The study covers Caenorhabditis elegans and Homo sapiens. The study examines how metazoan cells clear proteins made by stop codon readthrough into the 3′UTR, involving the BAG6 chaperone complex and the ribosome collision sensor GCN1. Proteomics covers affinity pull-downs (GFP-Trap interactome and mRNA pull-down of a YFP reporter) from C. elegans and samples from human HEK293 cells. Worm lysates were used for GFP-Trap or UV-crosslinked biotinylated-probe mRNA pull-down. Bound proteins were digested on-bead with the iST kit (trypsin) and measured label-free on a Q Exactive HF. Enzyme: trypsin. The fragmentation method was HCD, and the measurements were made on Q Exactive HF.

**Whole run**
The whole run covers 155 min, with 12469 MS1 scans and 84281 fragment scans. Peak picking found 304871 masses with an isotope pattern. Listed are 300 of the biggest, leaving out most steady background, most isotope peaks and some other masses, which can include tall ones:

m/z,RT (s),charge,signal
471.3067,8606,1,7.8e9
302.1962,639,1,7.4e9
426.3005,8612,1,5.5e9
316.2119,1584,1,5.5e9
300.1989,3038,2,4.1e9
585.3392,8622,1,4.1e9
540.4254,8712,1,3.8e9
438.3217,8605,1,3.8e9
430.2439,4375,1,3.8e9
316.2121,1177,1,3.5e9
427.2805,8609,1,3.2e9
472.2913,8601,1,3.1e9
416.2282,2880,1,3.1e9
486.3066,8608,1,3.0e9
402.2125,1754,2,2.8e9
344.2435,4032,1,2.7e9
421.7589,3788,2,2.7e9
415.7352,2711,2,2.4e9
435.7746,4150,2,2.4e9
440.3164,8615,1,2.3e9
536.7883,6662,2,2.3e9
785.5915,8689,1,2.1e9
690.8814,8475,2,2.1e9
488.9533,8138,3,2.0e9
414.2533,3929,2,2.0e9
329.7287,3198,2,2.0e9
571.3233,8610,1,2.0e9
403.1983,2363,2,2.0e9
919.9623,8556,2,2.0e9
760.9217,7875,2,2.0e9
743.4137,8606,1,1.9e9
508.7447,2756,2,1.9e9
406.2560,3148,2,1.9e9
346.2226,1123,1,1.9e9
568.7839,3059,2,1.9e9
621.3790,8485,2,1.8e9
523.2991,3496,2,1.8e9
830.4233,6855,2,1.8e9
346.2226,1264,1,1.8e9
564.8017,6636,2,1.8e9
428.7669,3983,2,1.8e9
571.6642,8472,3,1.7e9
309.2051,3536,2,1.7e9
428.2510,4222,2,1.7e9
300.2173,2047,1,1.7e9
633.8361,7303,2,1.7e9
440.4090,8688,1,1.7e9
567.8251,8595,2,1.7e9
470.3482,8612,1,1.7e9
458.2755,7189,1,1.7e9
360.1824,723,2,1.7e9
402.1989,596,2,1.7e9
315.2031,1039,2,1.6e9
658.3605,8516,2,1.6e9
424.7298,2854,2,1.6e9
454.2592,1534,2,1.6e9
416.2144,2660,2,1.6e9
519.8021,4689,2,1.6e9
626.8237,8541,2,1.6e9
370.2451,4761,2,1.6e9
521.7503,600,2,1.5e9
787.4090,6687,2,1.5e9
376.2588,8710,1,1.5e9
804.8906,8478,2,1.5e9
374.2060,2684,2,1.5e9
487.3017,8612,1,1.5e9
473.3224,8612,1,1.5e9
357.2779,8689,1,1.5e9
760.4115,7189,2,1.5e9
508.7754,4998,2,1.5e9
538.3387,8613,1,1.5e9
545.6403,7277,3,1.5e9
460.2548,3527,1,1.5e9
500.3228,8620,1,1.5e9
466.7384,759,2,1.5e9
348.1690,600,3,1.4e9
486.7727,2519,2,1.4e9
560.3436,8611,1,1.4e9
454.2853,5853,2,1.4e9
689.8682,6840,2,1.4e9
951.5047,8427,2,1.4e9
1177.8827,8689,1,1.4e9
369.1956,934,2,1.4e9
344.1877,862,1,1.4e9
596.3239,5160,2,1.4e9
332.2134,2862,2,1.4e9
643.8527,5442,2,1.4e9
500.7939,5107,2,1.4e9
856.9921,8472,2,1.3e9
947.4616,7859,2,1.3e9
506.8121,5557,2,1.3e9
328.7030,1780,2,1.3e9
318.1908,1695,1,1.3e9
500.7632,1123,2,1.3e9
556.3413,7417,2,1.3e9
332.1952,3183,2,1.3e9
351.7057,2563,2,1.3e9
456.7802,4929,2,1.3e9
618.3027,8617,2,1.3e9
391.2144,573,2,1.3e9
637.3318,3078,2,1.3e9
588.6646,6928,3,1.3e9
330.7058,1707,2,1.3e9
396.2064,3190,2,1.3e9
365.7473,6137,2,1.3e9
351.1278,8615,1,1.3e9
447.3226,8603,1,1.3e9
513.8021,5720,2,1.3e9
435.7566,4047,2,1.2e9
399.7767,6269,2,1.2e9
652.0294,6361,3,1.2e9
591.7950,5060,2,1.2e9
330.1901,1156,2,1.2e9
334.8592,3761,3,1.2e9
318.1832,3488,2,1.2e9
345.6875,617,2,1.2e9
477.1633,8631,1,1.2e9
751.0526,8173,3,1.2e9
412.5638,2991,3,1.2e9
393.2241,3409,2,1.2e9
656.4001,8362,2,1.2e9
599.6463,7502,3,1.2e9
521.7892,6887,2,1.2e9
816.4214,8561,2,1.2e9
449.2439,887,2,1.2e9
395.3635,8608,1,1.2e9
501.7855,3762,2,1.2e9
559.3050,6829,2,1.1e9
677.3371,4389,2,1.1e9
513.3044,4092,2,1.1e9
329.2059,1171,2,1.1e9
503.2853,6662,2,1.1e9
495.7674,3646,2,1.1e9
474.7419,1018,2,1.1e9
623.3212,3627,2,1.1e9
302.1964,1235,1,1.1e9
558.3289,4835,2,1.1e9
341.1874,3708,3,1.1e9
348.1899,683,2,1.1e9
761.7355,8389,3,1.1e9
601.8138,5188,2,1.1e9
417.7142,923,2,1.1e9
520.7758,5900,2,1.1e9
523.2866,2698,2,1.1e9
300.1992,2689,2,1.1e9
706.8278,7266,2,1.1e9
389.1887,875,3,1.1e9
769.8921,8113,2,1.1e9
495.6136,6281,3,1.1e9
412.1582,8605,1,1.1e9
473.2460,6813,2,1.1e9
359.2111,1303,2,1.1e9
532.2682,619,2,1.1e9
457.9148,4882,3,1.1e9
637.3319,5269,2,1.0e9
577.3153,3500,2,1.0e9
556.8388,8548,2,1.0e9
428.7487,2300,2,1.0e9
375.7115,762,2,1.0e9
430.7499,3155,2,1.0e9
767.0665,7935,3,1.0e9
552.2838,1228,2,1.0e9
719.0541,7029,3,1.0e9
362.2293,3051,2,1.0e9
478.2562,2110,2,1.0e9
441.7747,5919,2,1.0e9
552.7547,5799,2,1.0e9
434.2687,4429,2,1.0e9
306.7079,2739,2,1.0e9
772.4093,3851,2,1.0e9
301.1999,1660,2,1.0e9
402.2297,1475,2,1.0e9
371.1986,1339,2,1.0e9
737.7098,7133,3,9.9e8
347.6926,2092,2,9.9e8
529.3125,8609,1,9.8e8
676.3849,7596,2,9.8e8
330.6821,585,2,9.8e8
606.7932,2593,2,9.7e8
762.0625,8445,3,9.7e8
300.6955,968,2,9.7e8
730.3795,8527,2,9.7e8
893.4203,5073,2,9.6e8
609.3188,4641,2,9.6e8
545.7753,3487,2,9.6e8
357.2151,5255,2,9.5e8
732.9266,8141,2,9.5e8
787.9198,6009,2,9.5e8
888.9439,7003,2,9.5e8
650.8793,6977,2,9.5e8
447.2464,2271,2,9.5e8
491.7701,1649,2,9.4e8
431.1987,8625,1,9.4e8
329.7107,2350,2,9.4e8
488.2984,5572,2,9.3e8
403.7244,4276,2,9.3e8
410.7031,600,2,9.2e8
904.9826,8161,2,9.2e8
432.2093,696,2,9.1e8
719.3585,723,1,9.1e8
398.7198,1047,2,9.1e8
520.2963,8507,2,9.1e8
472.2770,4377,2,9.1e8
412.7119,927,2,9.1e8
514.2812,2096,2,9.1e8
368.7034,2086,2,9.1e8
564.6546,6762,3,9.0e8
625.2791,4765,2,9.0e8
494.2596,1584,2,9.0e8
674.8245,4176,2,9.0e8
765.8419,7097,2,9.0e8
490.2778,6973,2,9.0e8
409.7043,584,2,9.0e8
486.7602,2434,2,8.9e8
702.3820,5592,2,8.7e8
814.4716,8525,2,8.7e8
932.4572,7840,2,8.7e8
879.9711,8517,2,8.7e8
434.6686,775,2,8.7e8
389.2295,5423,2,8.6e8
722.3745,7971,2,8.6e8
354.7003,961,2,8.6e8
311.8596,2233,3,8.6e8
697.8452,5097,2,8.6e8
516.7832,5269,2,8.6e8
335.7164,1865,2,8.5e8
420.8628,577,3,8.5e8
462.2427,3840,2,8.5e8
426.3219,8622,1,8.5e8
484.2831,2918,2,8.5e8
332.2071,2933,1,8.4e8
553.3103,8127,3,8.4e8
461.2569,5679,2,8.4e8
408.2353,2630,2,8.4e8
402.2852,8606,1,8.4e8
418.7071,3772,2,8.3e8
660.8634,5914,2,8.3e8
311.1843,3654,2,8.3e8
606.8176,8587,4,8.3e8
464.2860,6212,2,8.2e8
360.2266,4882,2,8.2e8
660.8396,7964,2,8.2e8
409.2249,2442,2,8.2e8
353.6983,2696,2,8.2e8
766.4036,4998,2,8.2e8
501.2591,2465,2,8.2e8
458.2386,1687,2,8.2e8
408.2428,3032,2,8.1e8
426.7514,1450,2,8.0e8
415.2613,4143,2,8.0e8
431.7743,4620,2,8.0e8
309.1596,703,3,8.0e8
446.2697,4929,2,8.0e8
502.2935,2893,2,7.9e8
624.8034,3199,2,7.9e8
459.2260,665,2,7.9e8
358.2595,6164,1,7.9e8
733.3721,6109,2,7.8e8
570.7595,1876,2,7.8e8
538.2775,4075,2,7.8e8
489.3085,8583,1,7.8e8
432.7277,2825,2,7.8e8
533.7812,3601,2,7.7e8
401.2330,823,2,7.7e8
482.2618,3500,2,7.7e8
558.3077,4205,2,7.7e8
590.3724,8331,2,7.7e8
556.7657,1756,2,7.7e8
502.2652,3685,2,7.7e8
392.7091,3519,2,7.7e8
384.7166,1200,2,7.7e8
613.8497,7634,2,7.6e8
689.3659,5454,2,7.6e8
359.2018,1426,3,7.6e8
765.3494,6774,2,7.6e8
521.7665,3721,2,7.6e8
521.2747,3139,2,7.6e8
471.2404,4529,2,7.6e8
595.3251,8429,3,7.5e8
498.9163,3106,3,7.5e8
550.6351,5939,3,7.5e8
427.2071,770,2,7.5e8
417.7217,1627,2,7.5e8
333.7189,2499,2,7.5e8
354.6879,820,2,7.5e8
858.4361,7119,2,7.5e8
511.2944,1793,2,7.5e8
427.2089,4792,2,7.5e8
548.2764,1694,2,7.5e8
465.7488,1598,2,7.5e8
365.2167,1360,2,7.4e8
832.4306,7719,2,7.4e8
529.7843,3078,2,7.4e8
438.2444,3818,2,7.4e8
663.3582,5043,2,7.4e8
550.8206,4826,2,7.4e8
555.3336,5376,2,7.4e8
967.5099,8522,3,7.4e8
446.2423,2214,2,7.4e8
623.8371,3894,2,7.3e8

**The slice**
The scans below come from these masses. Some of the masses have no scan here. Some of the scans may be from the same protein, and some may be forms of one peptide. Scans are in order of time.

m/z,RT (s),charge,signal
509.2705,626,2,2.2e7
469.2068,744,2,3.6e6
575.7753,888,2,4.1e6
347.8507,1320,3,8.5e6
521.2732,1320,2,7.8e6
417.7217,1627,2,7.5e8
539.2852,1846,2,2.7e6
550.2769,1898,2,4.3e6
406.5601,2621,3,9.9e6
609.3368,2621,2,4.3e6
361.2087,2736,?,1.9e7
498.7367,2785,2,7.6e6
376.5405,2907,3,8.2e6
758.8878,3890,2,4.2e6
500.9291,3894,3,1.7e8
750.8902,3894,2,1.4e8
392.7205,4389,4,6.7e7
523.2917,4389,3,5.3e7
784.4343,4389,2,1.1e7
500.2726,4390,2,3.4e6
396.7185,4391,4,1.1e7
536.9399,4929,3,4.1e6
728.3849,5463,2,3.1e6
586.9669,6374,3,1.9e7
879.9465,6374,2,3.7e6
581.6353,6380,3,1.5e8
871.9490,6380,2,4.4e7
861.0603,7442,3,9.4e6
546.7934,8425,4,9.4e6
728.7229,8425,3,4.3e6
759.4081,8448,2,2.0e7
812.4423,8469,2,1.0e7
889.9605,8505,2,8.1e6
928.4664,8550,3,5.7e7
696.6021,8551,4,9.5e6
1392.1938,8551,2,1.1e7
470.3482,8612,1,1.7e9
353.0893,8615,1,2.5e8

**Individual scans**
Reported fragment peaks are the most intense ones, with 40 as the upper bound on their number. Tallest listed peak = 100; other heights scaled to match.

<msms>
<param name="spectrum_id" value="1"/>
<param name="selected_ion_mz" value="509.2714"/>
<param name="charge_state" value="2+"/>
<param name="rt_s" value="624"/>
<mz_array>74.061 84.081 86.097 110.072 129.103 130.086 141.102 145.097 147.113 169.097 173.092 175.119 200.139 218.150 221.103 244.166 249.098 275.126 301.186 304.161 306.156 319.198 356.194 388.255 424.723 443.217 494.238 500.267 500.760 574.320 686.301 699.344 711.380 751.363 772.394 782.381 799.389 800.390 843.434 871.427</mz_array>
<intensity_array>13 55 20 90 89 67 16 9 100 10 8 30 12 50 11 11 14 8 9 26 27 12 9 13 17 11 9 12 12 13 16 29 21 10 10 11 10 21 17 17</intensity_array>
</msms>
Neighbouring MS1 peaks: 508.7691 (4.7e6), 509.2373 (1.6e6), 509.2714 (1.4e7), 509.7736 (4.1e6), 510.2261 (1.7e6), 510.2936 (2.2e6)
Possible peptides:
1. NRELGETAK (fairly confident)
Protein: Polyadenylate-binding protein (Q17350)
Ions assigned: 74.061 is immonium T, 84.081 is immonium K-NH3, 86.097 is immonium L/I, 129.103 is y1-H2O+, 130.086 is y1-NH3+, 147.113 is y1+, 200.139 is y2-H2O+, 218.150 is y2+, 301.186 is y3-H2O+, 319.198 is y3+, 500.267 is precursor-H2O++, 500.760 is precursor-NH3++, 699.344 is b6+, 772.394 is a7+, 782.381 is b7-H2O+, 800.390 is b7+, 843.434 is a8+, 871.427 is b8+

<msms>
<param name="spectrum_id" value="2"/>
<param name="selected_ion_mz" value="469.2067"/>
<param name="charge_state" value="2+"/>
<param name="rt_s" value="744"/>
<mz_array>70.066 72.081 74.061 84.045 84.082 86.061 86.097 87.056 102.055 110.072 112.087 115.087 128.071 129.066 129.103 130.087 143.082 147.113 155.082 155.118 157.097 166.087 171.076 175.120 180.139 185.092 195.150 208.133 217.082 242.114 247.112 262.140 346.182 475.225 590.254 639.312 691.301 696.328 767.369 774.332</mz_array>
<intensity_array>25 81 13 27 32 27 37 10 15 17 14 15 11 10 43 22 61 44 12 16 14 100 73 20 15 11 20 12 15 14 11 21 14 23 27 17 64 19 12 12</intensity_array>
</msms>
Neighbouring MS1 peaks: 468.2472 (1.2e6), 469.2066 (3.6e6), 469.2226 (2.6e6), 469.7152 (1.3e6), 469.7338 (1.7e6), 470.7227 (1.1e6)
Possible peptides:
1. VM[Oxidation]TDENGR (confident)
Protein: Polyadenylate-binding protein (Q17350)
Ions assigned: 72.081 is immonium V, 74.061 is immonium T, 84.045 is immonium E-H2O, 87.056 is immonium N, 102.055 is immonium E, 112.087 is immonium R-NH3, 175.120 is y1+, 247.112 is b2+, 346.182 is y3+, 475.225 is y4+, 590.254 is y5+, 691.301 is y6+

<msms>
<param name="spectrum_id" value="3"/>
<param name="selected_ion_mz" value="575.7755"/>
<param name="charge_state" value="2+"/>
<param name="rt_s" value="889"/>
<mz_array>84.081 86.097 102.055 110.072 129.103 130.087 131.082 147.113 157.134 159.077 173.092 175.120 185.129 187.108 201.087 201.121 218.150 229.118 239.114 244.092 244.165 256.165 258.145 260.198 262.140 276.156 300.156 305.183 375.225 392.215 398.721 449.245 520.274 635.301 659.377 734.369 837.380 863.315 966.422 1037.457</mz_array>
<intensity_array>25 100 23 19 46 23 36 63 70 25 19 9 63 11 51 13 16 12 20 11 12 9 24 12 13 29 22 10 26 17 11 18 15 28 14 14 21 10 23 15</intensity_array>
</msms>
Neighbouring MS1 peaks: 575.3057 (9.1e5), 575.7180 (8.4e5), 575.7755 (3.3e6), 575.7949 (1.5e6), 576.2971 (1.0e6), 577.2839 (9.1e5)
Possible peptides:
1. LAECVDQSSAK (confident)
Protein: NADH dehydrogenase [ubiquinone] 1 alpha subcomplex subunit 8 (ndua-8, Q9BL03)
Ions assigned: 84.081 is immonium K-NH3, 86.097 is immonium L/I, 102.055 is immonium E, 129.103 is y1-H2O+, 130.087 is y1-NH3+, 131.082 is SA-CO internal, 147.113 is y1+, 157.134 is a2+, 159.077 is SA internal, 173.092 is AE-CO internal, 185.129 is b2+, 201.087 is AE internal, 201.121 is y2-NH3+, 218.150 is y2+, 244.092 is DQ internal, 305.183 is y3+, 392.215 is y4+, 520.274 is y5+, 635.301 is y6+, 734.369 is y7+, 837.380 is y8+, 966.422 is y9+, 1037.457 is y10+

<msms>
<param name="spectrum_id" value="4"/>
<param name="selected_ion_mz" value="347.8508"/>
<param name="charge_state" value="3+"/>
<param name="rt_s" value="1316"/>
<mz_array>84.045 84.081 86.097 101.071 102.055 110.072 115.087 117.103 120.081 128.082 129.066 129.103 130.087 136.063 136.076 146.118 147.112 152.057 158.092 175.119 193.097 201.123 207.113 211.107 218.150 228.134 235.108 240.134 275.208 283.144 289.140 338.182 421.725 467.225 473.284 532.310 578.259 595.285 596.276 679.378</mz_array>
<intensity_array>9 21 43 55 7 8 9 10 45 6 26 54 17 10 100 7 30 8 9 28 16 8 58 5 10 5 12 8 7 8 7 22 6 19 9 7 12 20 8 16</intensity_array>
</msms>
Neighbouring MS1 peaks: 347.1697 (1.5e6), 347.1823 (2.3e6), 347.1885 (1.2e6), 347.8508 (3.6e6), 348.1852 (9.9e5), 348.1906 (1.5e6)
Possible peptides:
1. GAAYFEQKK (confident)
Protein: Large ribosomal subunit protein uL13 (rpl-13A, Q27389)
Ions assigned: 84.045 is immonium E-H2O, 84.081 is immonium K-NH3, 101.071 is a2+, 102.055 is immonium E, 120.081 is immonium F, 129.066 is b2+, 129.103 is y1-H2O+, 130.087 is y1-NH3+, 136.076 is immonium Y, 147.112 is y1+, 207.113 is AY-CO internal, 235.108 is AY internal, 275.208 is y2+, 421.725 is y6++, 532.310 is y4+, 679.378 is y5+

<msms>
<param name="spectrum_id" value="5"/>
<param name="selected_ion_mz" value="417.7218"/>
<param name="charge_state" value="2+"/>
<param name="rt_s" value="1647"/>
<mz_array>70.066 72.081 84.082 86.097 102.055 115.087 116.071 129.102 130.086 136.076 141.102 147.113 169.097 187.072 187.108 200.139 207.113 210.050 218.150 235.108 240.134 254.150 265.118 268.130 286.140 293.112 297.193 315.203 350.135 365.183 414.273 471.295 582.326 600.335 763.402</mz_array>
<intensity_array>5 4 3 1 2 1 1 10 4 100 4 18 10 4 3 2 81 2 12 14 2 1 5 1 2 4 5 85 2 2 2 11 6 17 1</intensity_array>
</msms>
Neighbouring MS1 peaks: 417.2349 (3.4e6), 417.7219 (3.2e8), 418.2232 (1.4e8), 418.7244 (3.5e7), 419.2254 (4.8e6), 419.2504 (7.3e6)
Possible peptides:
1. AYEGVPAK (confident)
Protein: Large ribosomal subunit protein uL13 (rpl-13A, Q27389)
Ions assigned: 70.066 is immonium P, 72.081 is immonium V, 84.082 is immonium K-NH3, 102.055 is immonium E, 129.102 is y1-H2O+, 130.086 is y1-NH3+, 136.076 is immonium Y, 141.102 is PA-CO internal, 147.113 is y1+, 169.097 is PA internal, 187.072 is EG internal, 200.139 is y2-H2O+, 207.113 is a2+, 218.150 is y2+, 235.108 is b2+, 254.150 is GVP internal, 265.118 is YE-CO internal, 268.130 is EGV-H2O internal, 286.140 is EGV internal, 293.112 is YE internal, 297.193 is y3-H2O+, 315.203 is y3+, 350.135 is YEG internal, 414.273 is y4+, 471.295 is y5+, 582.326 is y6-H2O+, 600.335 is y6+, 763.402 is y7+

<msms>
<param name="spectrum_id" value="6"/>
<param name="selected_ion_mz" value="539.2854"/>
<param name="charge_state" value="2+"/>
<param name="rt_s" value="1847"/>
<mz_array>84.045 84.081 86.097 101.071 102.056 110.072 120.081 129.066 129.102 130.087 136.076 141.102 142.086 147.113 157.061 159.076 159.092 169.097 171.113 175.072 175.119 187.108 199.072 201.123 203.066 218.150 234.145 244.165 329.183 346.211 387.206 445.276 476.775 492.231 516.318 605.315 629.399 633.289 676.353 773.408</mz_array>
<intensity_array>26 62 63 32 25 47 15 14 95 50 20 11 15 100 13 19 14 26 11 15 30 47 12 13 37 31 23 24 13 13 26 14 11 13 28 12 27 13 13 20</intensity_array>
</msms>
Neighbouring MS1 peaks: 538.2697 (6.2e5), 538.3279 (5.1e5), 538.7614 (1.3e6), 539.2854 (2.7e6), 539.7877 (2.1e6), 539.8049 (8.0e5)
Possible peptides:
1. M[Oxidation]DK[Carboxymethyl]LAVQAK (leaning)
Protein: Large ribosomal subunit protein uL13 (rpl-13A, Q27389), if the peptide is right
Ions assigned: 84.045 is immonium Q-NH3, 84.081 is immonium K-NH3, 86.097 is immonium L/I, 101.071 is immonium Q, 129.102 is y1-H2O+, 130.087 is y1-NH3+, 147.113 is y1+, 199.072 is b2-CH4SO+, 201.123 is y2-NH3+, 218.150 is y2+, 329.183 is y3-NH3+, 346.211 is y3+, 445.276 is y4+, 516.318 is y5+, 629.399 is y6+, 633.289 is b5+

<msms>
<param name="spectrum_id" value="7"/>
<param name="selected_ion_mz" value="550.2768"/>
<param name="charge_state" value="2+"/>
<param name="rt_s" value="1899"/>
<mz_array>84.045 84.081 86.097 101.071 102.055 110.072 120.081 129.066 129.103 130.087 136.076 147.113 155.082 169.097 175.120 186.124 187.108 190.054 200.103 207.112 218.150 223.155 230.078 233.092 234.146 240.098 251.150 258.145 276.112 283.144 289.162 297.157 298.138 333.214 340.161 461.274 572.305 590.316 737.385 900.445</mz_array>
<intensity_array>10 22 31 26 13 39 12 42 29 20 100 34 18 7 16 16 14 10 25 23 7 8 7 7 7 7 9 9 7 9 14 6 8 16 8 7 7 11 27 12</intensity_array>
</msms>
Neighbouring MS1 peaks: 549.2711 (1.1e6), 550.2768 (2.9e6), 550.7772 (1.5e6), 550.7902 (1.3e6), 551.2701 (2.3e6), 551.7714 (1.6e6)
Compared with scan 4, this peptide measures about 58.01 Da heavier. Shared peaks include that scan's b2+ and y1+. Moved by the same mass: scan 4's y2+ to 333.214, y4+ to 590.316, y5+ to 737.385.
Possible peptides:
1. GAAYFEQK[Carboxymethyl]K (leaning)
Protein: Large ribosomal subunit protein uL13 (rpl-13A, Q27389), if the peptide is right
Ions assigned: 84.045 is immonium E-H2O, 84.081 is immonium K-NH3, 101.071 is a2+, 102.055 is immonium E, 120.081 is immonium F, 129.066 is b2+, 129.103 is y1-H2O+, 130.087 is y1-NH3+, 136.076 is immonium Y, 147.113 is y1+, 200.103 is b3+, 333.214 is y2+, 461.274 is y3+, 572.305 is y4-H2O+, 590.316 is y4+, 737.385 is y5+, 900.445 is y6+

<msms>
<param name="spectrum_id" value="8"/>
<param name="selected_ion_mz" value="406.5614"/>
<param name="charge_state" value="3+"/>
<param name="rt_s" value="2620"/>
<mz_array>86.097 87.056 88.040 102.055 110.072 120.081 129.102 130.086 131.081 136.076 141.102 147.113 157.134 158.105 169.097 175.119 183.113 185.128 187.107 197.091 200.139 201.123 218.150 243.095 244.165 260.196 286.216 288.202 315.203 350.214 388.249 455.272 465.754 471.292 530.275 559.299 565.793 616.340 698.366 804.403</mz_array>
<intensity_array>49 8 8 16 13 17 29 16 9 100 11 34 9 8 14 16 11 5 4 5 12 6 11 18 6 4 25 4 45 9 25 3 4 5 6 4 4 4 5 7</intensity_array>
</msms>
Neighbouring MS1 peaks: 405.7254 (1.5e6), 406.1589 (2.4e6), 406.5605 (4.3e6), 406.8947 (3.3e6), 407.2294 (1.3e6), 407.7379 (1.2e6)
Against scan 5, the neutral mass is about 383.23 Da heavier. Shared peaks include scan 5's y1+, y2+, y3+ and y5+.
Possible peptides:
1. NLRAYEGVPAK (confident)
Protein: Large ribosomal subunit protein uL13 (rpl-13A, Q27389)
Ions assigned: 86.097 is immonium L/I, 87.056 is a1+, 102.055 is immonium E, 129.102 is y1-H2O+, 130.086 is y1-NH3+, 136.076 is immonium Y, 141.102 is PA-CO internal, 147.113 is y1+, 158.105 is y3++, 169.097 is PA internal, 200.139 is a2+, 201.123 is y2-NH3+, 218.150 is y2+, 315.203 is y3+, 455.272 is b4+, 471.292 is y5+, 804.403 is b7+

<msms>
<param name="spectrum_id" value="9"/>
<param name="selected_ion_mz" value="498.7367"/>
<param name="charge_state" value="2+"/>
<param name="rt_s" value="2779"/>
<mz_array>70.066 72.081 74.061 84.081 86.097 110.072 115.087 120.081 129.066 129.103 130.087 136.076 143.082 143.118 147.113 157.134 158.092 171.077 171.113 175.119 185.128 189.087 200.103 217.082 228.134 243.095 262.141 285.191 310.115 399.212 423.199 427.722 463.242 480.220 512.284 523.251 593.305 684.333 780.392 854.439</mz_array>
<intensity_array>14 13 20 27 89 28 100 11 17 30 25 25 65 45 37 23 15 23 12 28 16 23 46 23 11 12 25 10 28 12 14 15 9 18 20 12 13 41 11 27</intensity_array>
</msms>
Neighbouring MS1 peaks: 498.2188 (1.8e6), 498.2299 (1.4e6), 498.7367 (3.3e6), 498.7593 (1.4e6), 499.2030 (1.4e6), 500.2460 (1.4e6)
Possible peptides:
1. TDSGINFDK (confident)
Protein: RNA helicase (vbh-1, Q65XX1)
Ions assigned: 74.061 is a1+, 84.081 is immonium K-NH3, 86.097 is immonium L/I, 120.081 is immonium F, 129.103 is y1-H2O+, 130.087 is y1-NH3+, 147.113 is y1+, 189.087 is a2+, 217.082 is b2+, 262.141 is y2+, 523.251 is y4+, 780.392 is y7+

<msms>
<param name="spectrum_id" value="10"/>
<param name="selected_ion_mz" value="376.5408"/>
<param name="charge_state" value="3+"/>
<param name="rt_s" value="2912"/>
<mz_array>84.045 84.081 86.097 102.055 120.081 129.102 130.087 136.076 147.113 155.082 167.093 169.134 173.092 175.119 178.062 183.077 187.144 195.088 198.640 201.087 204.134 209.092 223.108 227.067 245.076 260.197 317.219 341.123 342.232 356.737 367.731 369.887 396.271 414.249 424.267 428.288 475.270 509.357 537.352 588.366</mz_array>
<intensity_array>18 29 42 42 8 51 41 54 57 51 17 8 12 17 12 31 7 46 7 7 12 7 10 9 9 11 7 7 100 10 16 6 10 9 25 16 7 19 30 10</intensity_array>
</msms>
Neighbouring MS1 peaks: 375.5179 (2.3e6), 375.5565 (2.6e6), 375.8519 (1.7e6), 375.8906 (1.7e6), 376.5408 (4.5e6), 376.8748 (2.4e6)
Possible peptides:
1. EAEDPRAVLK (fairly confident)
Protein: NADH dehydrogenase [ubiquinone] 1 alpha subcomplex subunit 8 (ndua-8, Q9BL03)
Ions assigned: 84.045 is immonium E-H2O, 84.081 is immonium K-NH3, 86.097 is immonium L/I, 102.055 is a1+, 129.102 is y1-H2O+, 130.087 is y1-NH3+, 147.113 is y1+, 173.092 is a2+, 183.077 is b2-H2O+, 201.087 is b2+, 260.197 is y2+, 342.232 is y6++, 424.267 is PRAV internal, 537.352 is PRAVL internal

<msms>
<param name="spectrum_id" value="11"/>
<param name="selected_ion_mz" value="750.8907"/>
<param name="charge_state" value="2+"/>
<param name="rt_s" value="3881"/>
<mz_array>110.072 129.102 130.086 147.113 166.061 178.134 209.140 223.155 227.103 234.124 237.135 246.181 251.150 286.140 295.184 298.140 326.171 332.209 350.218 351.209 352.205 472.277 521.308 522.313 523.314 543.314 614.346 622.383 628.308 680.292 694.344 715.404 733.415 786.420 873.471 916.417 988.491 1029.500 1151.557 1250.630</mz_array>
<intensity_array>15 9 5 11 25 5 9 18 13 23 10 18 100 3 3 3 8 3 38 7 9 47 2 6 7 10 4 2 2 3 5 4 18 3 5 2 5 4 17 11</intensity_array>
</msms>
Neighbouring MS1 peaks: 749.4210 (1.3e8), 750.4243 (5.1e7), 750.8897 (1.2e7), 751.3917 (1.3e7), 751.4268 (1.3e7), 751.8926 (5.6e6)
Possible peptides:
1. LHVYDSATAAPEVK (confident)
Protein: NADH dehydrogenase [ubiquinone] 1 alpha subcomplex subunit 8 (ndua-8, Q9BL03)
Ions assigned: 110.072 is immonium H, 129.102 is y1-H2O+, 130.086 is y1-NH3+, 147.113 is y1+, 209.140 is HV-CO internal, 223.155 is a2+, 227.103 is PE internal, 237.135 is HV internal, 246.181 is y2+, 251.150 is b2+, 298.140 is APE internal, 326.171 is PEV internal, 332.209 is b3-H2O+, 350.218 is b3+, 472.277 is y4+, 543.314 is y5+, 614.346 is y6+, 628.308 is b5+, 694.344 is y13++, 715.404 is y7+, 873.471 is y9+, 988.491 is y10+, 1029.500 is b10+, 1151.557 is y11+, 1250.630 is y12+

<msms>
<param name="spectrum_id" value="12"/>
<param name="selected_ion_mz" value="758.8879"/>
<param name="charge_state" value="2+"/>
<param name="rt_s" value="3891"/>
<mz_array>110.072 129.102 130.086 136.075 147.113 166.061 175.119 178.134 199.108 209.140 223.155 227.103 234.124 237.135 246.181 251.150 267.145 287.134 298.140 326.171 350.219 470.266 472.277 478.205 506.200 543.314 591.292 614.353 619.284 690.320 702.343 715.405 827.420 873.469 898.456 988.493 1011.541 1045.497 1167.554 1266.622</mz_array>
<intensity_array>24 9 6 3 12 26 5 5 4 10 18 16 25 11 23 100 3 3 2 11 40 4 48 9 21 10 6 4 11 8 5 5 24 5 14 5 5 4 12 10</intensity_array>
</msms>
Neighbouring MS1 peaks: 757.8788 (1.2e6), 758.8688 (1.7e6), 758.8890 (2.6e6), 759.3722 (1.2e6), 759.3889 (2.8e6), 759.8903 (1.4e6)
Possible peptides: none found

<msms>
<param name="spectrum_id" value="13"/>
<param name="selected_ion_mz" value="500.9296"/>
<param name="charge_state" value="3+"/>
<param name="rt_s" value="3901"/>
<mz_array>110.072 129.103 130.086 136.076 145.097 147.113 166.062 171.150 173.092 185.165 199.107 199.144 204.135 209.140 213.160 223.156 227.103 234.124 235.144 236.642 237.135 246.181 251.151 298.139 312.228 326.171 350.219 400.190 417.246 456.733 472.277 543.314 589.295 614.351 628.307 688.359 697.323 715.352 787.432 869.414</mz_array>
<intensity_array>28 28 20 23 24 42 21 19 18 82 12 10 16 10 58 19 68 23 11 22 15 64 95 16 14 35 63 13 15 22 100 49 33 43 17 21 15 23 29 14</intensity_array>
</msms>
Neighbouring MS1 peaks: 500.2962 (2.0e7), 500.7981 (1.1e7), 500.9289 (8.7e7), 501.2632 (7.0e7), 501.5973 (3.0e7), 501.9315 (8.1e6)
The same neutral mass as scan 11, in a different charge state and at about the same time. Recurring here: that scan's b2+, b3+, b5+, y1+, y2+, y4+, y5+ and y6+.
Possible peptides:
1. LHVYDSATAAPEVK (confident)
Protein: NADH dehydrogenase [ubiquinone] 1 alpha subcomplex subunit 8 (ndua-8, Q9BL03)
Ions assigned: 110.072 is immonium H, 129.103 is y1-H2O+, 130.086 is y1-NH3+, 136.076 is immonium Y, 145.097 is AT-CO internal, 147.113 is y1+, 173.092 is AT internal, 199.107 is PE-CO internal, 209.140 is HV-CO internal, 223.156 is a2+, 227.103 is PE internal, 236.642 is y4++, 237.135 is HV internal, 246.181 is y2+, 251.151 is b2+, 298.139 is APE internal, 326.171 is PEV internal, 350.219 is b3+, 472.277 is y4+, 543.314 is y5+, 614.351 is y6+, 628.307 is b5+, 869.414 is b8-H2O+
Probable second peptide in the scan: LVVVGDGGVGK, 2+, precursor 500.30. Ions: 204.135 is y2+, 213.160 is b2+, 312.228 is b3+, 417.246 is y5+, 589.295 is y7+, 688.359 is y8+, 787.432 is y9+

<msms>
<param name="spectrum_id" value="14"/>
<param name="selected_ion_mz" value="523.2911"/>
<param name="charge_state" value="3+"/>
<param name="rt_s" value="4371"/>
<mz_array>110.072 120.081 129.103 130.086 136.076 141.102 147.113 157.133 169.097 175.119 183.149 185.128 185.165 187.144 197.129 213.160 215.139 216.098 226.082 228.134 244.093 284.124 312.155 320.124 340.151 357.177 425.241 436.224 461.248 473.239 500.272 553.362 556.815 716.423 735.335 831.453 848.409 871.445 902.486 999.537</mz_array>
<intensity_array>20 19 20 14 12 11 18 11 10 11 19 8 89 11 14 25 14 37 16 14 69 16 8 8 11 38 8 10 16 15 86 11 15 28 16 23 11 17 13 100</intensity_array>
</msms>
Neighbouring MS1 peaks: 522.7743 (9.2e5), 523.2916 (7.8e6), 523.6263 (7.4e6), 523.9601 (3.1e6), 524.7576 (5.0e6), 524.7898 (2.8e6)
Possible peptides:
1. VLNELPADYHLRK (confident)
Protein: NADH dehydrogenase [ubiquinone] 1 alpha subcomplex subunit 8 (ndua-8, Q9BL03)
Ions assigned: 110.072 is immonium H, 129.103 is y1-H2O+, 130.086 is y1-NH3+, 136.076 is immonium Y, 141.102 is PA-CO internal, 147.113 is y1+, 169.097 is PA internal, 185.165 is a2+, 213.160 is b2+, 216.098 is NE-CO internal, 226.082 is NE-H2O internal, 228.134 is LN internal, 244.093 is NE internal, 284.124 is PAD internal, 357.177 is LNE internal, 500.272 is y8++, 553.362 is y4+, 556.815 is y9++, 716.423 is y5+, 831.453 is y6+, 902.486 is y7+, 999.537 is y8+

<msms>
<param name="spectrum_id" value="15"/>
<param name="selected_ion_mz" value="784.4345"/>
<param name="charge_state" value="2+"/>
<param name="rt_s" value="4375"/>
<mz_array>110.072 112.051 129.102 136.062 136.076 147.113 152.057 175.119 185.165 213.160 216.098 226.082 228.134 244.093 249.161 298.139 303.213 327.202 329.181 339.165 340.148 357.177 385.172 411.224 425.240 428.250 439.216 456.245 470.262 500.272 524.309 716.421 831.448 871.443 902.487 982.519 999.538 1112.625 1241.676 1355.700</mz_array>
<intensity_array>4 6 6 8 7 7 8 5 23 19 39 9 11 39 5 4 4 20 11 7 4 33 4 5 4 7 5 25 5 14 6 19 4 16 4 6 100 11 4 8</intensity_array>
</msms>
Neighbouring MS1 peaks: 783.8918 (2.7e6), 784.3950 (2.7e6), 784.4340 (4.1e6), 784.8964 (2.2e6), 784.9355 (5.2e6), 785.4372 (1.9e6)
Same neutral mass as scan 14, in a different charge state and at about the same time. The peaks in common include scan 14's b2+, y1+, y5+, y6+, y7+, y8+ and y8++.
Possible peptides:
1. VLNELPADYHLRK (confident)
Protein: NADH dehydrogenase [ubiquinone] 1 alpha subcomplex subunit 8 (ndua-8, Q9BL03)
Ions assigned: 110.072 is immonium H, 129.102 is y1-H2O+, 136.076 is immonium Y, 147.113 is y1+, 185.165 is a2+, 213.160 is b2+, 216.098 is NE-CO internal, 226.082 is NE-H2O internal, 228.134 is LN internal, 244.093 is NE internal, 303.213 is y2+, 327.202 is b3+, 339.165 is LNE-H2O internal, 357.177 is LNE internal, 411.224 is ELPA internal, 428.250 is a4+, 439.216 is b4-NH3+, 456.245 is b4+, 470.262 is LNEL internal, 500.272 is y8++, 716.421 is y5+, 831.448 is y6+, 902.487 is y7+, 982.519 is y8-NH3+, 999.538 is y8+, 1112.625 is y9+, 1241.676 is y10+, 1355.700 is y11+

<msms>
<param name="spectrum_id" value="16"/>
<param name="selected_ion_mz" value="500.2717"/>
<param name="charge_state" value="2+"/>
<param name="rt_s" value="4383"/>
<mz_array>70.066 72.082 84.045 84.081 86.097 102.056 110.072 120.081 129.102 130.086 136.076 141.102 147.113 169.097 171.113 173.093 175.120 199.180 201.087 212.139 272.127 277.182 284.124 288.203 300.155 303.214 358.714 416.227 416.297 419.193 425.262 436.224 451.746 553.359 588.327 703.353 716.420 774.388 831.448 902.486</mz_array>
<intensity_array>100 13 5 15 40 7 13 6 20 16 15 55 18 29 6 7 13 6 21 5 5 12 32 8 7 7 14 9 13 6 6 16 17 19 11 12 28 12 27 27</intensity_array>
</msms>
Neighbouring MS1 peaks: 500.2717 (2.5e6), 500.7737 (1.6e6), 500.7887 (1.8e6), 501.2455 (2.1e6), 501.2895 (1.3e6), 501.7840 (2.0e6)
Compared with scan 14, the neutral mass is about 568.32 Da lighter. The two peak together, so the shorter may have broken off the longer in the ion source. Recurring here: scan 14's y1+, y4+, y5+, y6+ and y7+.
Possible peptides:
1. PADYHLRK (confident)
Protein: NADH dehydrogenase [ubiquinone] 1 alpha subcomplex subunit 8 (ndua-8, Q9BL03)
Ions assigned: 70.066 is immonium P, 84.081 is immonium K-NH3, 86.097 is immonium L/I, 110.072 is immonium H, 129.102 is y1-H2O+, 130.086 is y1-NH3+, 136.076 is immonium Y, 141.102 is a2+, 147.113 is y1+, 169.097 is b2+, 277.182 is y4++, 284.124 is b3+, 303.214 is y2+, 358.714 is y5++, 416.227 is y6++, 416.297 is y3+, 451.746 is y7++, 553.359 is y4+, 716.420 is y5+, 831.448 is y6+, 902.486 is y7+

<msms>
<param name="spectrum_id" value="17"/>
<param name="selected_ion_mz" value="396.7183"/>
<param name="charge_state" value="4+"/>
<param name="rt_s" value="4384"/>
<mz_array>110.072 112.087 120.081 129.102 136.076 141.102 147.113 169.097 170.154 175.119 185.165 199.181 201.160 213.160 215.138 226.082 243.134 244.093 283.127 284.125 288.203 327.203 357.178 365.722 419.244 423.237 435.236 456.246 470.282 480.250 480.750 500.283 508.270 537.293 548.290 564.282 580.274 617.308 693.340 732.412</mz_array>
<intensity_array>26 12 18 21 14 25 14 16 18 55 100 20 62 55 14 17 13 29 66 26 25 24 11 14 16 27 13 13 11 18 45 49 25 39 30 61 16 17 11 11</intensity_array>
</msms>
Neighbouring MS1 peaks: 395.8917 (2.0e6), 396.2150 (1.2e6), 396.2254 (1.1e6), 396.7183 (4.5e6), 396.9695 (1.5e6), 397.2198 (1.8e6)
Possible peptides:
1. VLNELPADYH[Oxidation]LRK (tentative)
2. VLNELP[Oxidation]ADYHLRK (doubtful)
The fragments leave the site open.
Protein: NADH dehydrogenase [ubiquinone] 1 alpha subcomplex subunit 8 (ndua-8, Q9BL03), if the peptide is right
Ions assigned, assuming the first: 110.072 is immonium H, 112.087 is immonium R-NH3, 129.102 is y1-H2O+, 136.076 is immonium Y, 147.113 is y1+, 185.165 is a2+, 213.160 is b2+, 284.125 is PAD internal, 327.203 is b3+, 357.178 is LNE internal, 456.246 is b4+, 508.270 is y8++, 732.412 is y5+

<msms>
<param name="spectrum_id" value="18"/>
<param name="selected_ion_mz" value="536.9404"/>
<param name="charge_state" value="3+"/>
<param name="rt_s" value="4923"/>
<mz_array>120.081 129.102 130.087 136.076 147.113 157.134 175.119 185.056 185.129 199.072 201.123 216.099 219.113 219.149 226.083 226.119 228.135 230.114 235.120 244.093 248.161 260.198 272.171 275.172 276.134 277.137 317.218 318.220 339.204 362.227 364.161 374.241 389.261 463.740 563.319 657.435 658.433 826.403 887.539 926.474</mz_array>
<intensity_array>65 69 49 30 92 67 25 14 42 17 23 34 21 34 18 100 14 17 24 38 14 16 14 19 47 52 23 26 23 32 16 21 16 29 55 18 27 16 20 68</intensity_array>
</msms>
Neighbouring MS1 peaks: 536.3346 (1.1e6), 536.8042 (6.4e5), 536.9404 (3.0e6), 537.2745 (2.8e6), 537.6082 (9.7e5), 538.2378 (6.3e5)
Possible peptides:
1. NETPQIPHEPFATK (fairly confident)
Protein: Pyridoxal-dependent decarboxylase domain-containing protein 1 (C14H10.3, B1Q254)
Ions assigned: 120.081 is immonium F, 129.102 is y1-H2O+, 130.087 is y1-NH3+, 147.113 is y1+, 216.099 is a2+, 226.083 is b2-H2O+, 244.093 is b2+, 248.161 is y2+, 339.204 is PQI internal, 364.161 is PHE internal, 463.740 is y8++, 563.319 is y5+, 926.474 is y8+

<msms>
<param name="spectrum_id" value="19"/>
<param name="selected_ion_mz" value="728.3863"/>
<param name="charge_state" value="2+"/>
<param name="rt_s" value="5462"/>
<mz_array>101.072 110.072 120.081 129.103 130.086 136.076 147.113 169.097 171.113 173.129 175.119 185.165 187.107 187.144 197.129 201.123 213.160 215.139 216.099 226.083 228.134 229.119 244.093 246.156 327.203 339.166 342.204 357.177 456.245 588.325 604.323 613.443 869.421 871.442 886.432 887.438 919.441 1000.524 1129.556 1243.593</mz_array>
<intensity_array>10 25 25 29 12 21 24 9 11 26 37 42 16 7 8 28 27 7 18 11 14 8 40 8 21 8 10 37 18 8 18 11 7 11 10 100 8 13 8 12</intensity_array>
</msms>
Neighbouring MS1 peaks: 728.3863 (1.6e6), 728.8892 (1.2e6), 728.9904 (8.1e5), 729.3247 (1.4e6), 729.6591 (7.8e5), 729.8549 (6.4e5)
Possible peptides:
1. VLNELP[Oxidation]ADYHLR (tentative)
2. VLNELPADYH[Oxidation]LR (doubtful)
The fragments leave the site open.
Protein: NADH dehydrogenase [ubiquinone] 1 alpha subcomplex subunit 8 (ndua-8, Q9BL03), if the peptide is right
Ions assigned, assuming the first: 110.072 is immonium H, 136.076 is immonium Y, 175.119 is y1+, 185.165 is a2+, 213.160 is b2+, 216.099 is NE-CO internal, 226.083 is NE-H2O internal, 228.134 is LN internal, 244.093 is NE internal, 327.203 is b3+, 339.166 is LNE-H2O internal, 357.177 is LNE internal, 456.245 is b4+, 588.325 is y4+, 869.421 is y7-H2O+, 887.438 is y7+, 1000.524 is y8+, 1129.556 is y9+

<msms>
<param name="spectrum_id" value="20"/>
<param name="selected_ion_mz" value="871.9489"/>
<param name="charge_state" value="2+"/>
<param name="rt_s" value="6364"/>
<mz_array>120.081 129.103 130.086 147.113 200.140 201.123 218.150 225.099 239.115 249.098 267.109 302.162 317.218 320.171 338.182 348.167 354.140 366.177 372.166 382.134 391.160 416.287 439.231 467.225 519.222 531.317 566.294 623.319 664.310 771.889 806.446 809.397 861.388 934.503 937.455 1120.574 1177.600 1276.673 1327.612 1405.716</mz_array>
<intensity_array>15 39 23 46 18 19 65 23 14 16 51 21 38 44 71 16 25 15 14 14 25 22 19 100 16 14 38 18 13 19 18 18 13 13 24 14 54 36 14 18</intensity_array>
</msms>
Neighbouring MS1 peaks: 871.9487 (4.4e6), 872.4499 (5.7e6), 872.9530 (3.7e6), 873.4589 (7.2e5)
Possible peptides:
1. LSHEVGWQFQDVVAK (confident)
Protein: Large ribosomal subunit protein uL13 (rpl-13A, Q27389)
Ions assigned: 120.081 is immonium F, 129.103 is y1-H2O+, 130.086 is y1-NH3+, 147.113 is y1+, 200.140 is y2-H2O+, 201.123 is b2+, 218.150 is y2+, 225.099 is SH internal, 239.115 is HE-CO internal, 249.098 is HE-H2O internal, 267.109 is HE internal, 317.218 is y3+, 320.171 is b3-H2O+, 338.182 is b3+, 348.167 is HEV-H2O internal, 354.140 is SHE internal, 366.177 is HEV internal, 372.166 is GWQ internal, 391.160 is FQD internal, 416.287 is y4+, 439.231 is a4+, 467.225 is b4+, 519.222 is QFQD internal, 531.317 is y5+, 566.294 is b5+, 623.319 is b6+, 664.310 is b11++, 771.889 is y13++, 806.446 is y7+, 809.397 is b7+, 934.503 is y8+, 937.455 is b8+, 1120.574 is y9+, 1177.600 is y10+, 1276.673 is y11+, 1327.612 is b11+, 1405.716 is y12+

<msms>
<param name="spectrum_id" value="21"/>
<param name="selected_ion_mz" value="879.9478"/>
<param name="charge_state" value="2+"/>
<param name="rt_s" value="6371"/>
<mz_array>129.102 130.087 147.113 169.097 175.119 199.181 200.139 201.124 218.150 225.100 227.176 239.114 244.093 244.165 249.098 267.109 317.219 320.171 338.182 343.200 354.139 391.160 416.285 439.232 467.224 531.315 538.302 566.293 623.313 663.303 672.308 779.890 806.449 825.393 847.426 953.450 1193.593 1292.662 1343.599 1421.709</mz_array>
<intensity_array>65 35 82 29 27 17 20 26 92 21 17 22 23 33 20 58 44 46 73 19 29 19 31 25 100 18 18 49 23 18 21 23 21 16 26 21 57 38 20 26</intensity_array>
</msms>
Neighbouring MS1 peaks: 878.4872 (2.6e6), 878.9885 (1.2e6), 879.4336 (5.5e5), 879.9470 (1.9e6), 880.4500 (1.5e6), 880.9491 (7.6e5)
Relative to scan 20, this peptide measures about 16.00 Da heavier. The peaks in common include that scan's b5+, b6+, y1+, y2+, y3+, y4+, y5+ and y7+. Shifted by that mass, divided by the ion's charge: that scan's b7+ to 825.393, b8+ to 953.450, b11+ to 1343.599, b11++ to 672.308, y10+ to 1193.593.
Possible peptides:
1. LSHEVGW[Oxidation]QFQDVVAK (fairly confident)
Protein: Large ribosomal subunit protein uL13 (rpl-13A, Q27389)
Ions assigned: 129.102 is y1-H2O+, 130.087 is y1-NH3+, 147.113 is y1+, 200.139 is y2-H2O+, 201.124 is b2+, 218.150 is y2+, 225.100 is SH internal, 239.114 is HE-CO internal, 244.093 is QD internal, 249.098 is HE-H2O internal, 267.109 is HE internal, 317.219 is y3+, 320.171 is b3-H2O+, 338.182 is b3+, 354.139 is SHE internal, 391.160 is FQD internal, 416.285 is y4+, 439.232 is a4+, 467.224 is b4+, 531.315 is y5+, 538.302 is a5+, 566.293 is b5+, 623.313 is b6+, 663.303 is b11-H2O++, 672.308 is b11++, 779.890 is y13++, 806.449 is y7+, 825.393 is b7+, 953.450 is b8+, 1193.593 is y10+, 1292.662 is y11+, 1343.599 is b11+, 1421.709 is y12+

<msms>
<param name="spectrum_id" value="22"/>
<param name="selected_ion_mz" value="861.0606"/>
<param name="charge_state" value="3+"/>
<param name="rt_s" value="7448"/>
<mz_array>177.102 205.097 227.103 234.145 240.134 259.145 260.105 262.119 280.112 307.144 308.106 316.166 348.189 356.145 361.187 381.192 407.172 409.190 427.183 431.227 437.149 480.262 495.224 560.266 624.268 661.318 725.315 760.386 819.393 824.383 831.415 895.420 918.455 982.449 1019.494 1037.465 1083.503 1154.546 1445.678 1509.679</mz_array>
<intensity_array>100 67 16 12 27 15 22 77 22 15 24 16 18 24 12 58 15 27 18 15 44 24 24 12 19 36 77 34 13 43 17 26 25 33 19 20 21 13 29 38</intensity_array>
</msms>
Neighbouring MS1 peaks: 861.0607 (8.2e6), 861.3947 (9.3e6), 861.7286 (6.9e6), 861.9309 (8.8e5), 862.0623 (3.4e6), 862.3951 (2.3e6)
Possible peptides:
1. GFGFVC[Carbamidomethyl]FEKPEEATSAVTEM[Oxidation]NSK (confident)
Protein: Polyadenylate-binding protein (Q17350)
Ions assigned: 177.102 is a2+, 205.097 is b2+, 227.103 is PE internal, 234.145 is y2+, 260.105 is VC[Carbamidomethyl] internal, 262.119 is b3+, 280.112 is C[Carbamidomethyl]F-CO internal, 308.106 is C[Carbamidomethyl]F internal, 348.189 is y3+, 356.145 is PEE internal, 381.192 is a4+, 409.190 is b4+, 427.183 is PEEA internal, 431.227 is y4-CH4SO+, 437.149 is C[Carbamidomethyl]FE internal, 495.224 is y4+, 560.266 is y5-CH4SO+, 624.268 is y5+, 661.318 is y6-CH4SO+, 725.315 is y6+, 760.386 is y7-CH4SO+, 819.393 is y15++, 824.383 is y7+, 895.420 is y8+, 918.455 is y9-CH4SO+, 982.449 is y9+, 1037.465 is y18++, 1083.503 is y10+, 1154.546 is y11+, 1445.678 is y14-CH4SO+, 1509.679 is y14+

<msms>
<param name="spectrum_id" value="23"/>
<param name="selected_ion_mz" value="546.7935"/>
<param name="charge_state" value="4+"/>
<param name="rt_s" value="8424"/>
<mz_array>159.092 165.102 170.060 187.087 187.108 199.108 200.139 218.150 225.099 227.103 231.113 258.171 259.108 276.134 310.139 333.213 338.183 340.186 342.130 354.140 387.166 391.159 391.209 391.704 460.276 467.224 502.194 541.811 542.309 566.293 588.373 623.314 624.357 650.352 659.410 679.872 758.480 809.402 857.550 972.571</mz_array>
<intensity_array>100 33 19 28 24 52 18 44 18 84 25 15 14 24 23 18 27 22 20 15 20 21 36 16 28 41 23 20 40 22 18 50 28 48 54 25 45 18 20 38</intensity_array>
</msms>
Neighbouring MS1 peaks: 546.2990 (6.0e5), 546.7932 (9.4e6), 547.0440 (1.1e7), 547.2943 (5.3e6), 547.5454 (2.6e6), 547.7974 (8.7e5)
Compared with scan 20, this peptide measures about 441.26 Da heavier. The peaks in common include scan 20's b3+, b4+, b5+, b6+, b7+ and y2+. Shifted by that mass: that scan's y1+ to 588.373 (y5+ here), y3+ to 758.480 (y7+ here), y4+ to 857.550 (y8+ here), y5+ to 972.571 (y9+ here).
Possible peptides:
1. LSHEVGWQFQDVVAKLEAK (confident)
Protein: Large ribosomal subunit protein uL13 (rpl-13A, Q27389)
Ions assigned: 159.092 is immonium W, 200.139 is y2-H2O+, 218.150 is y2+, 225.099 is SH internal, 276.134 is QF internal, 338.183 is b3+, 354.140 is SHE internal, 391.159 is FQD internal, 460.276 is y4+, 467.224 is b4+, 541.811 is y10-H2O++, 542.309 is y10-NH3++, 566.293 is b5+, 588.373 is y5+, 623.314 is b6+, 624.357 is y11++, 659.410 is y6+, 679.872 is y12-NH3++, 758.480 is y7+, 809.402 is b7+, 857.550 is y8+, 972.571 is y9+

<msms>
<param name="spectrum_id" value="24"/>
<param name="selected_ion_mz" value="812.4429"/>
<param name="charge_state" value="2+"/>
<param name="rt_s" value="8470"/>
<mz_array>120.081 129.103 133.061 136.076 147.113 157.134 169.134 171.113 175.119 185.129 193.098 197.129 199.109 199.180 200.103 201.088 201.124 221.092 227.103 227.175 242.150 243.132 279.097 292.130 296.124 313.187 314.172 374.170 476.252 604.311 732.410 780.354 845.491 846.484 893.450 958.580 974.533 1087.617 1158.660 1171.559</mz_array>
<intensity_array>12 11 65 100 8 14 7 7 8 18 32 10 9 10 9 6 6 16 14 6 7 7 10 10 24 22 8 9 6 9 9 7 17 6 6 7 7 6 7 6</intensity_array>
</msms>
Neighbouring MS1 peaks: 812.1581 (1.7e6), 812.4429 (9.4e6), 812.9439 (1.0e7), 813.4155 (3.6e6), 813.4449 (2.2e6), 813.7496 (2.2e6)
Possible peptides:
1. IAQYQKIIEALGYN (confident)
Protein: Large ribosomal subunit protein uL13 (rpl-13A, Q27389)
Ions assigned: 133.061 is y1+, 136.076 is immonium Y, 157.134 is a2+, 171.113 is LG internal, 185.129 is b2+, 193.098 is GY-CO internal, 199.180 is II-CO internal, 200.103 is AQ internal, 201.088 is EA internal, 221.092 is GY internal, 227.175 is II internal, 242.150 is ALG internal, 243.132 is IE internal, 279.097 is y2-NH3+, 292.130 is QY internal, 296.124 is y2+, 313.187 is b3+, 314.172 is IEA internal, 476.252 is b4+, 604.311 is b5+, 732.410 is b6+, 845.491 is b7+, 958.580 is b8+, 1087.617 is b9+, 1158.660 is b10+

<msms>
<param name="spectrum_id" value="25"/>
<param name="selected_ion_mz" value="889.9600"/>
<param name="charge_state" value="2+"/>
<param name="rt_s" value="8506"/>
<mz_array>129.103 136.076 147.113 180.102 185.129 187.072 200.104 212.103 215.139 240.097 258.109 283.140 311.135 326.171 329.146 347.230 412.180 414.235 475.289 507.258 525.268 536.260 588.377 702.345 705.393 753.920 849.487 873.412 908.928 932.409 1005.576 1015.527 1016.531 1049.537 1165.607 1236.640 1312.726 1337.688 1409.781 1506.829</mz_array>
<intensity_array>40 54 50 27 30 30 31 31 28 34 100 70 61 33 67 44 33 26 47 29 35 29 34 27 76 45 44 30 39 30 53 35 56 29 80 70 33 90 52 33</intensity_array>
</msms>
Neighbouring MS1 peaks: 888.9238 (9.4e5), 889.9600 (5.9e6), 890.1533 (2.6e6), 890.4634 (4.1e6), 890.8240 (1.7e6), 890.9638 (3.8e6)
Possible peptides:
1. EGAALTAC[Carbamidomethyl]GVNFLQSLK (confident)
Protein: NADH dehydrogenase [ubiquinone] 1 alpha subcomplex subunit 8 (ndua-8, Q9BL03)
Ions assigned: 129.103 is y1-H2O+, 147.113 is y1+, 185.129 is AL internal, 187.072 is b2+, 200.104 is GAA internal, 215.139 is LT internal, 240.097 is b3-H2O+, 258.109 is b3+, 311.135 is b4-H2O+, 329.146 is b4+, 347.230 is y3+, 475.289 is y4+, 525.268 is b6-H2O+, 588.377 is y5+, 849.487 is y7+, 1005.576 is y9+, 1165.607 is y10+, 1236.640 is y11+, 1337.688 is y12+

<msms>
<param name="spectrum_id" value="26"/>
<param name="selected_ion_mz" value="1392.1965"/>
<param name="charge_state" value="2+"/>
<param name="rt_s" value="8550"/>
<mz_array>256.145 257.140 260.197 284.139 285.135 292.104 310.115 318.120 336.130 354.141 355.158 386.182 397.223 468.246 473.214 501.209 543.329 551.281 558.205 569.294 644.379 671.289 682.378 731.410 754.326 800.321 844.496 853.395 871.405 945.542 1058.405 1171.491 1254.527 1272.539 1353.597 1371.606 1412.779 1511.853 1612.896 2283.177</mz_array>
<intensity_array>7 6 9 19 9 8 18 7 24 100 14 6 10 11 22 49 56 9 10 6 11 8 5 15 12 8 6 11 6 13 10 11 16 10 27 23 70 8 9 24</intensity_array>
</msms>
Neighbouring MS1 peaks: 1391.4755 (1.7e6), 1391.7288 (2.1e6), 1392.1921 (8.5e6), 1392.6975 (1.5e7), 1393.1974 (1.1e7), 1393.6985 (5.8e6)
Possible peptides:
1. DTHFPSDEELTVPQEITLSTPWLK (confident)
Protein: NADH dehydrogenase [ubiquinone] 1 alpha subcomplex subunit 8 (ndua-8, Q9BL03)
Ions assigned: 256.145 is PW-CO internal, 257.140 is HF-CO internal, 260.197 is y2+, 284.139 is PW internal, 285.135 is HF internal, 336.130 is b3-H2O+, 354.141 is b3+, 355.158 is PQE internal, 386.182 is THF internal, 397.223 is PWL internal, 468.246 is PQEI internal, 473.214 is a4+, 501.209 is b4+, 543.329 is y4+, 558.205 is PSDEE internal, 569.294 is PQEIT internal, 644.379 is y5+, 671.289 is PSDEEL internal, 682.378 is PQEITL internal, 731.410 is y6+, 800.321 is b7+, 844.496 is y7+, 945.542 is y8+, 1058.405 is b9+, 1171.491 is b10+, 1254.527 is b11-H2O+, 1272.539 is b11+, 1353.597 is b12-H2O+, 1371.606 is b12+, 1412.779 is y12+, 1511.853 is y13+, 1612.896 is y14+, 2283.177 is y20+

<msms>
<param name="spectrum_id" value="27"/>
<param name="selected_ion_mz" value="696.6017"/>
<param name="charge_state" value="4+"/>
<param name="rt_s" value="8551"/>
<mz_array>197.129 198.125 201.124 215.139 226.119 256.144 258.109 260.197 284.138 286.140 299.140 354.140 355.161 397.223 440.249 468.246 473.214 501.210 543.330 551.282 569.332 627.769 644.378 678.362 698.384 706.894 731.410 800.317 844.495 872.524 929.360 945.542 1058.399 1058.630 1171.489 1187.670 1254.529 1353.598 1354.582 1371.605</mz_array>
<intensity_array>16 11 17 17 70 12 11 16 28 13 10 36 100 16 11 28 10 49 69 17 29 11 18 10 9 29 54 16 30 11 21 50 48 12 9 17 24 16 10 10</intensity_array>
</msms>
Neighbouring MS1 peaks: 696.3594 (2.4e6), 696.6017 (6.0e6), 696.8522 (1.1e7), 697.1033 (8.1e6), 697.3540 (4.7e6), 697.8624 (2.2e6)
The same neutral mass as scan 26, in a different charge state and at about the same time. Recurring here: scan 26's b10+, b12+, y2+, y4+, y5+, y6+, y7+ and y8+.
Possible peptides:
1. DTHFPSDEELTVPQEITLSTPWLK (confident)
Protein: NADH dehydrogenase [ubiquinone] 1 alpha subcomplex subunit 8 (ndua-8, Q9BL03)
Ions assigned: 197.129 is VP internal, 198.125 is PQ-CO internal, 201.124 is TV internal, 215.139 is LT internal, 226.119 is PQ internal, 256.144 is PW-CO internal, 258.109 is QE internal, 260.197 is y2+, 284.138 is PW internal, 286.140 is STP internal, 354.140 is b3+, 355.161 is PQE internal, 397.223 is PWL internal, 468.246 is PQEI internal, 473.214 is a4+, 501.210 is b4+, 543.330 is y4+, 627.769 is b11-H2O++, 644.378 is y5+, 698.384 is y12-NH3++, 706.894 is y12++, 731.410 is y6+, 800.317 is b7+, 844.495 is y7+, 929.360 is b8+, 945.542 is y8+, 1058.399 is b9+, 1058.630 is y9+, 1171.489 is b10+, 1187.670 is y10+, 1254.529 is b11-H2O+, 1353.598 is b12-H2O+, 1371.605 is b12+

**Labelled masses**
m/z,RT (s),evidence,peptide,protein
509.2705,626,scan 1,NRELGETAK,Polyadenylate-binding protein (Q17350)
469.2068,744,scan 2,VM[Oxidation]TDENGR,Polyadenylate-binding protein (Q17350)
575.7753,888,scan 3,LAECVDQSSAK,ndua-8
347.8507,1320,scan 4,GAAYFEQKK,rpl-13A
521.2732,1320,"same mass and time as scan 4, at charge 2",GAAYFEQKK,rpl-13A
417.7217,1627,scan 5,AYEGVPAK,rpl-13A
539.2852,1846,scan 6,M[Oxidation]DK[Carboxymethyl]LAVQAK (uncertain),"rpl-13A, if the peptide is right"
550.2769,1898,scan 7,GAAYFEQK[Carboxymethyl]K (uncertain),"rpl-13A, if the peptide is right"
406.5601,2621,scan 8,NLRAYEGVPAK,rpl-13A
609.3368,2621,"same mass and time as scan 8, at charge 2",NLRAYEGVPAK,rpl-13A
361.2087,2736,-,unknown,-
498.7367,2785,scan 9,TDSGINFDK,vbh-1
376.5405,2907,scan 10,EAEDPRAVLK,ndua-8
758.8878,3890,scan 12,unknown,-
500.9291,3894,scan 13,LHVYDSATAAPEVK,ndua-8
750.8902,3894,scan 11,LHVYDSATAAPEVK,ndua-8
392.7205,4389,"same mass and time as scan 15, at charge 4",VLNELPADYHLRK,ndua-8
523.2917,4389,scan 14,VLNELPADYHLRK,ndua-8
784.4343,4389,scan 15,VLNELPADYHLRK,ndua-8
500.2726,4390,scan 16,PADYHLRK,ndua-8
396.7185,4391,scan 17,VLNELPADYH[Oxidation]LRK (only a guess),"ndua-8, if the peptide is right"
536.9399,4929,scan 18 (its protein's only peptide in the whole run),NETPQIPHEPFATK,C14H10.3 (rests on one peptide)
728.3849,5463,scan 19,VLNELP[Oxidation]ADYHLR (only a guess),"ndua-8, if the peptide is right"
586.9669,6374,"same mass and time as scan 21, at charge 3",LSHEVGW[Oxidation]QFQDVVAK,rpl-13A
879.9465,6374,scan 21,LSHEVGW[Oxidation]QFQDVVAK,rpl-13A
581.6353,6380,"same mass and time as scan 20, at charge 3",LSHEVGWQFQDVVAK,rpl-13A
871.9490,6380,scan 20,LSHEVGWQFQDVVAK,rpl-13A
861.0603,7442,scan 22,GFGFVC[Carbamidomethyl]FEKPEEATSAVTEM[Oxidation]NSK,Polyadenylate-binding protein (Q17350)
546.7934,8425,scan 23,LSHEVGWQFQDVVAKLEAK,rpl-13A
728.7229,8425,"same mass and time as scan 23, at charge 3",LSHEVGWQFQDVVAKLEAK,rpl-13A
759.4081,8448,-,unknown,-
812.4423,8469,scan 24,IAQYQKIIEALGYN,rpl-13A
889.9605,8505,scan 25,EGAALTAC[Carbamidomethyl]GVNFLQSLK,ndua-8
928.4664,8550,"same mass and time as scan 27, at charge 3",DTHFPSDEELTVPQEITLSTPWLK,ndua-8
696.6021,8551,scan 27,DTHFPSDEELTVPQEITLSTPWLK,ndua-8
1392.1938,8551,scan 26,DTHFPSDEELTVPQEITLSTPWLK,ndua-8
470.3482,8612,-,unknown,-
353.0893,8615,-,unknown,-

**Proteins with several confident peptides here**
- Scans 1, 2 and 22: 3 peptides of Polyadenylate-binding protein (Q17350). These scans cover residues 202-210, 348-355 and 358-380 of its 646 residues.
- Scans 3, 10, 11, 13, 14, 15, 16, 25, 26 and 27: 7 peptides of NADH dehydrogenase [ubiquinone] 1 alpha subcomplex subunit 8 (ndua-8, Q9BL03). These scans cover residues 6-29, 52-78, 88-98, 132-145 and 156-168 of its 183 residues. Scans 17 and 19 may belong here too.
- Scans 4, 5, 8, 20, 21, 23 and 24: 6 peptides of Large ribosomal subunit protein uL13 (rpl-13A, Q27389). These scans cover residues 102-112, 141-159, 164-172 and 189-202 of its 202 residues. Scans 6 and 7 may belong here too.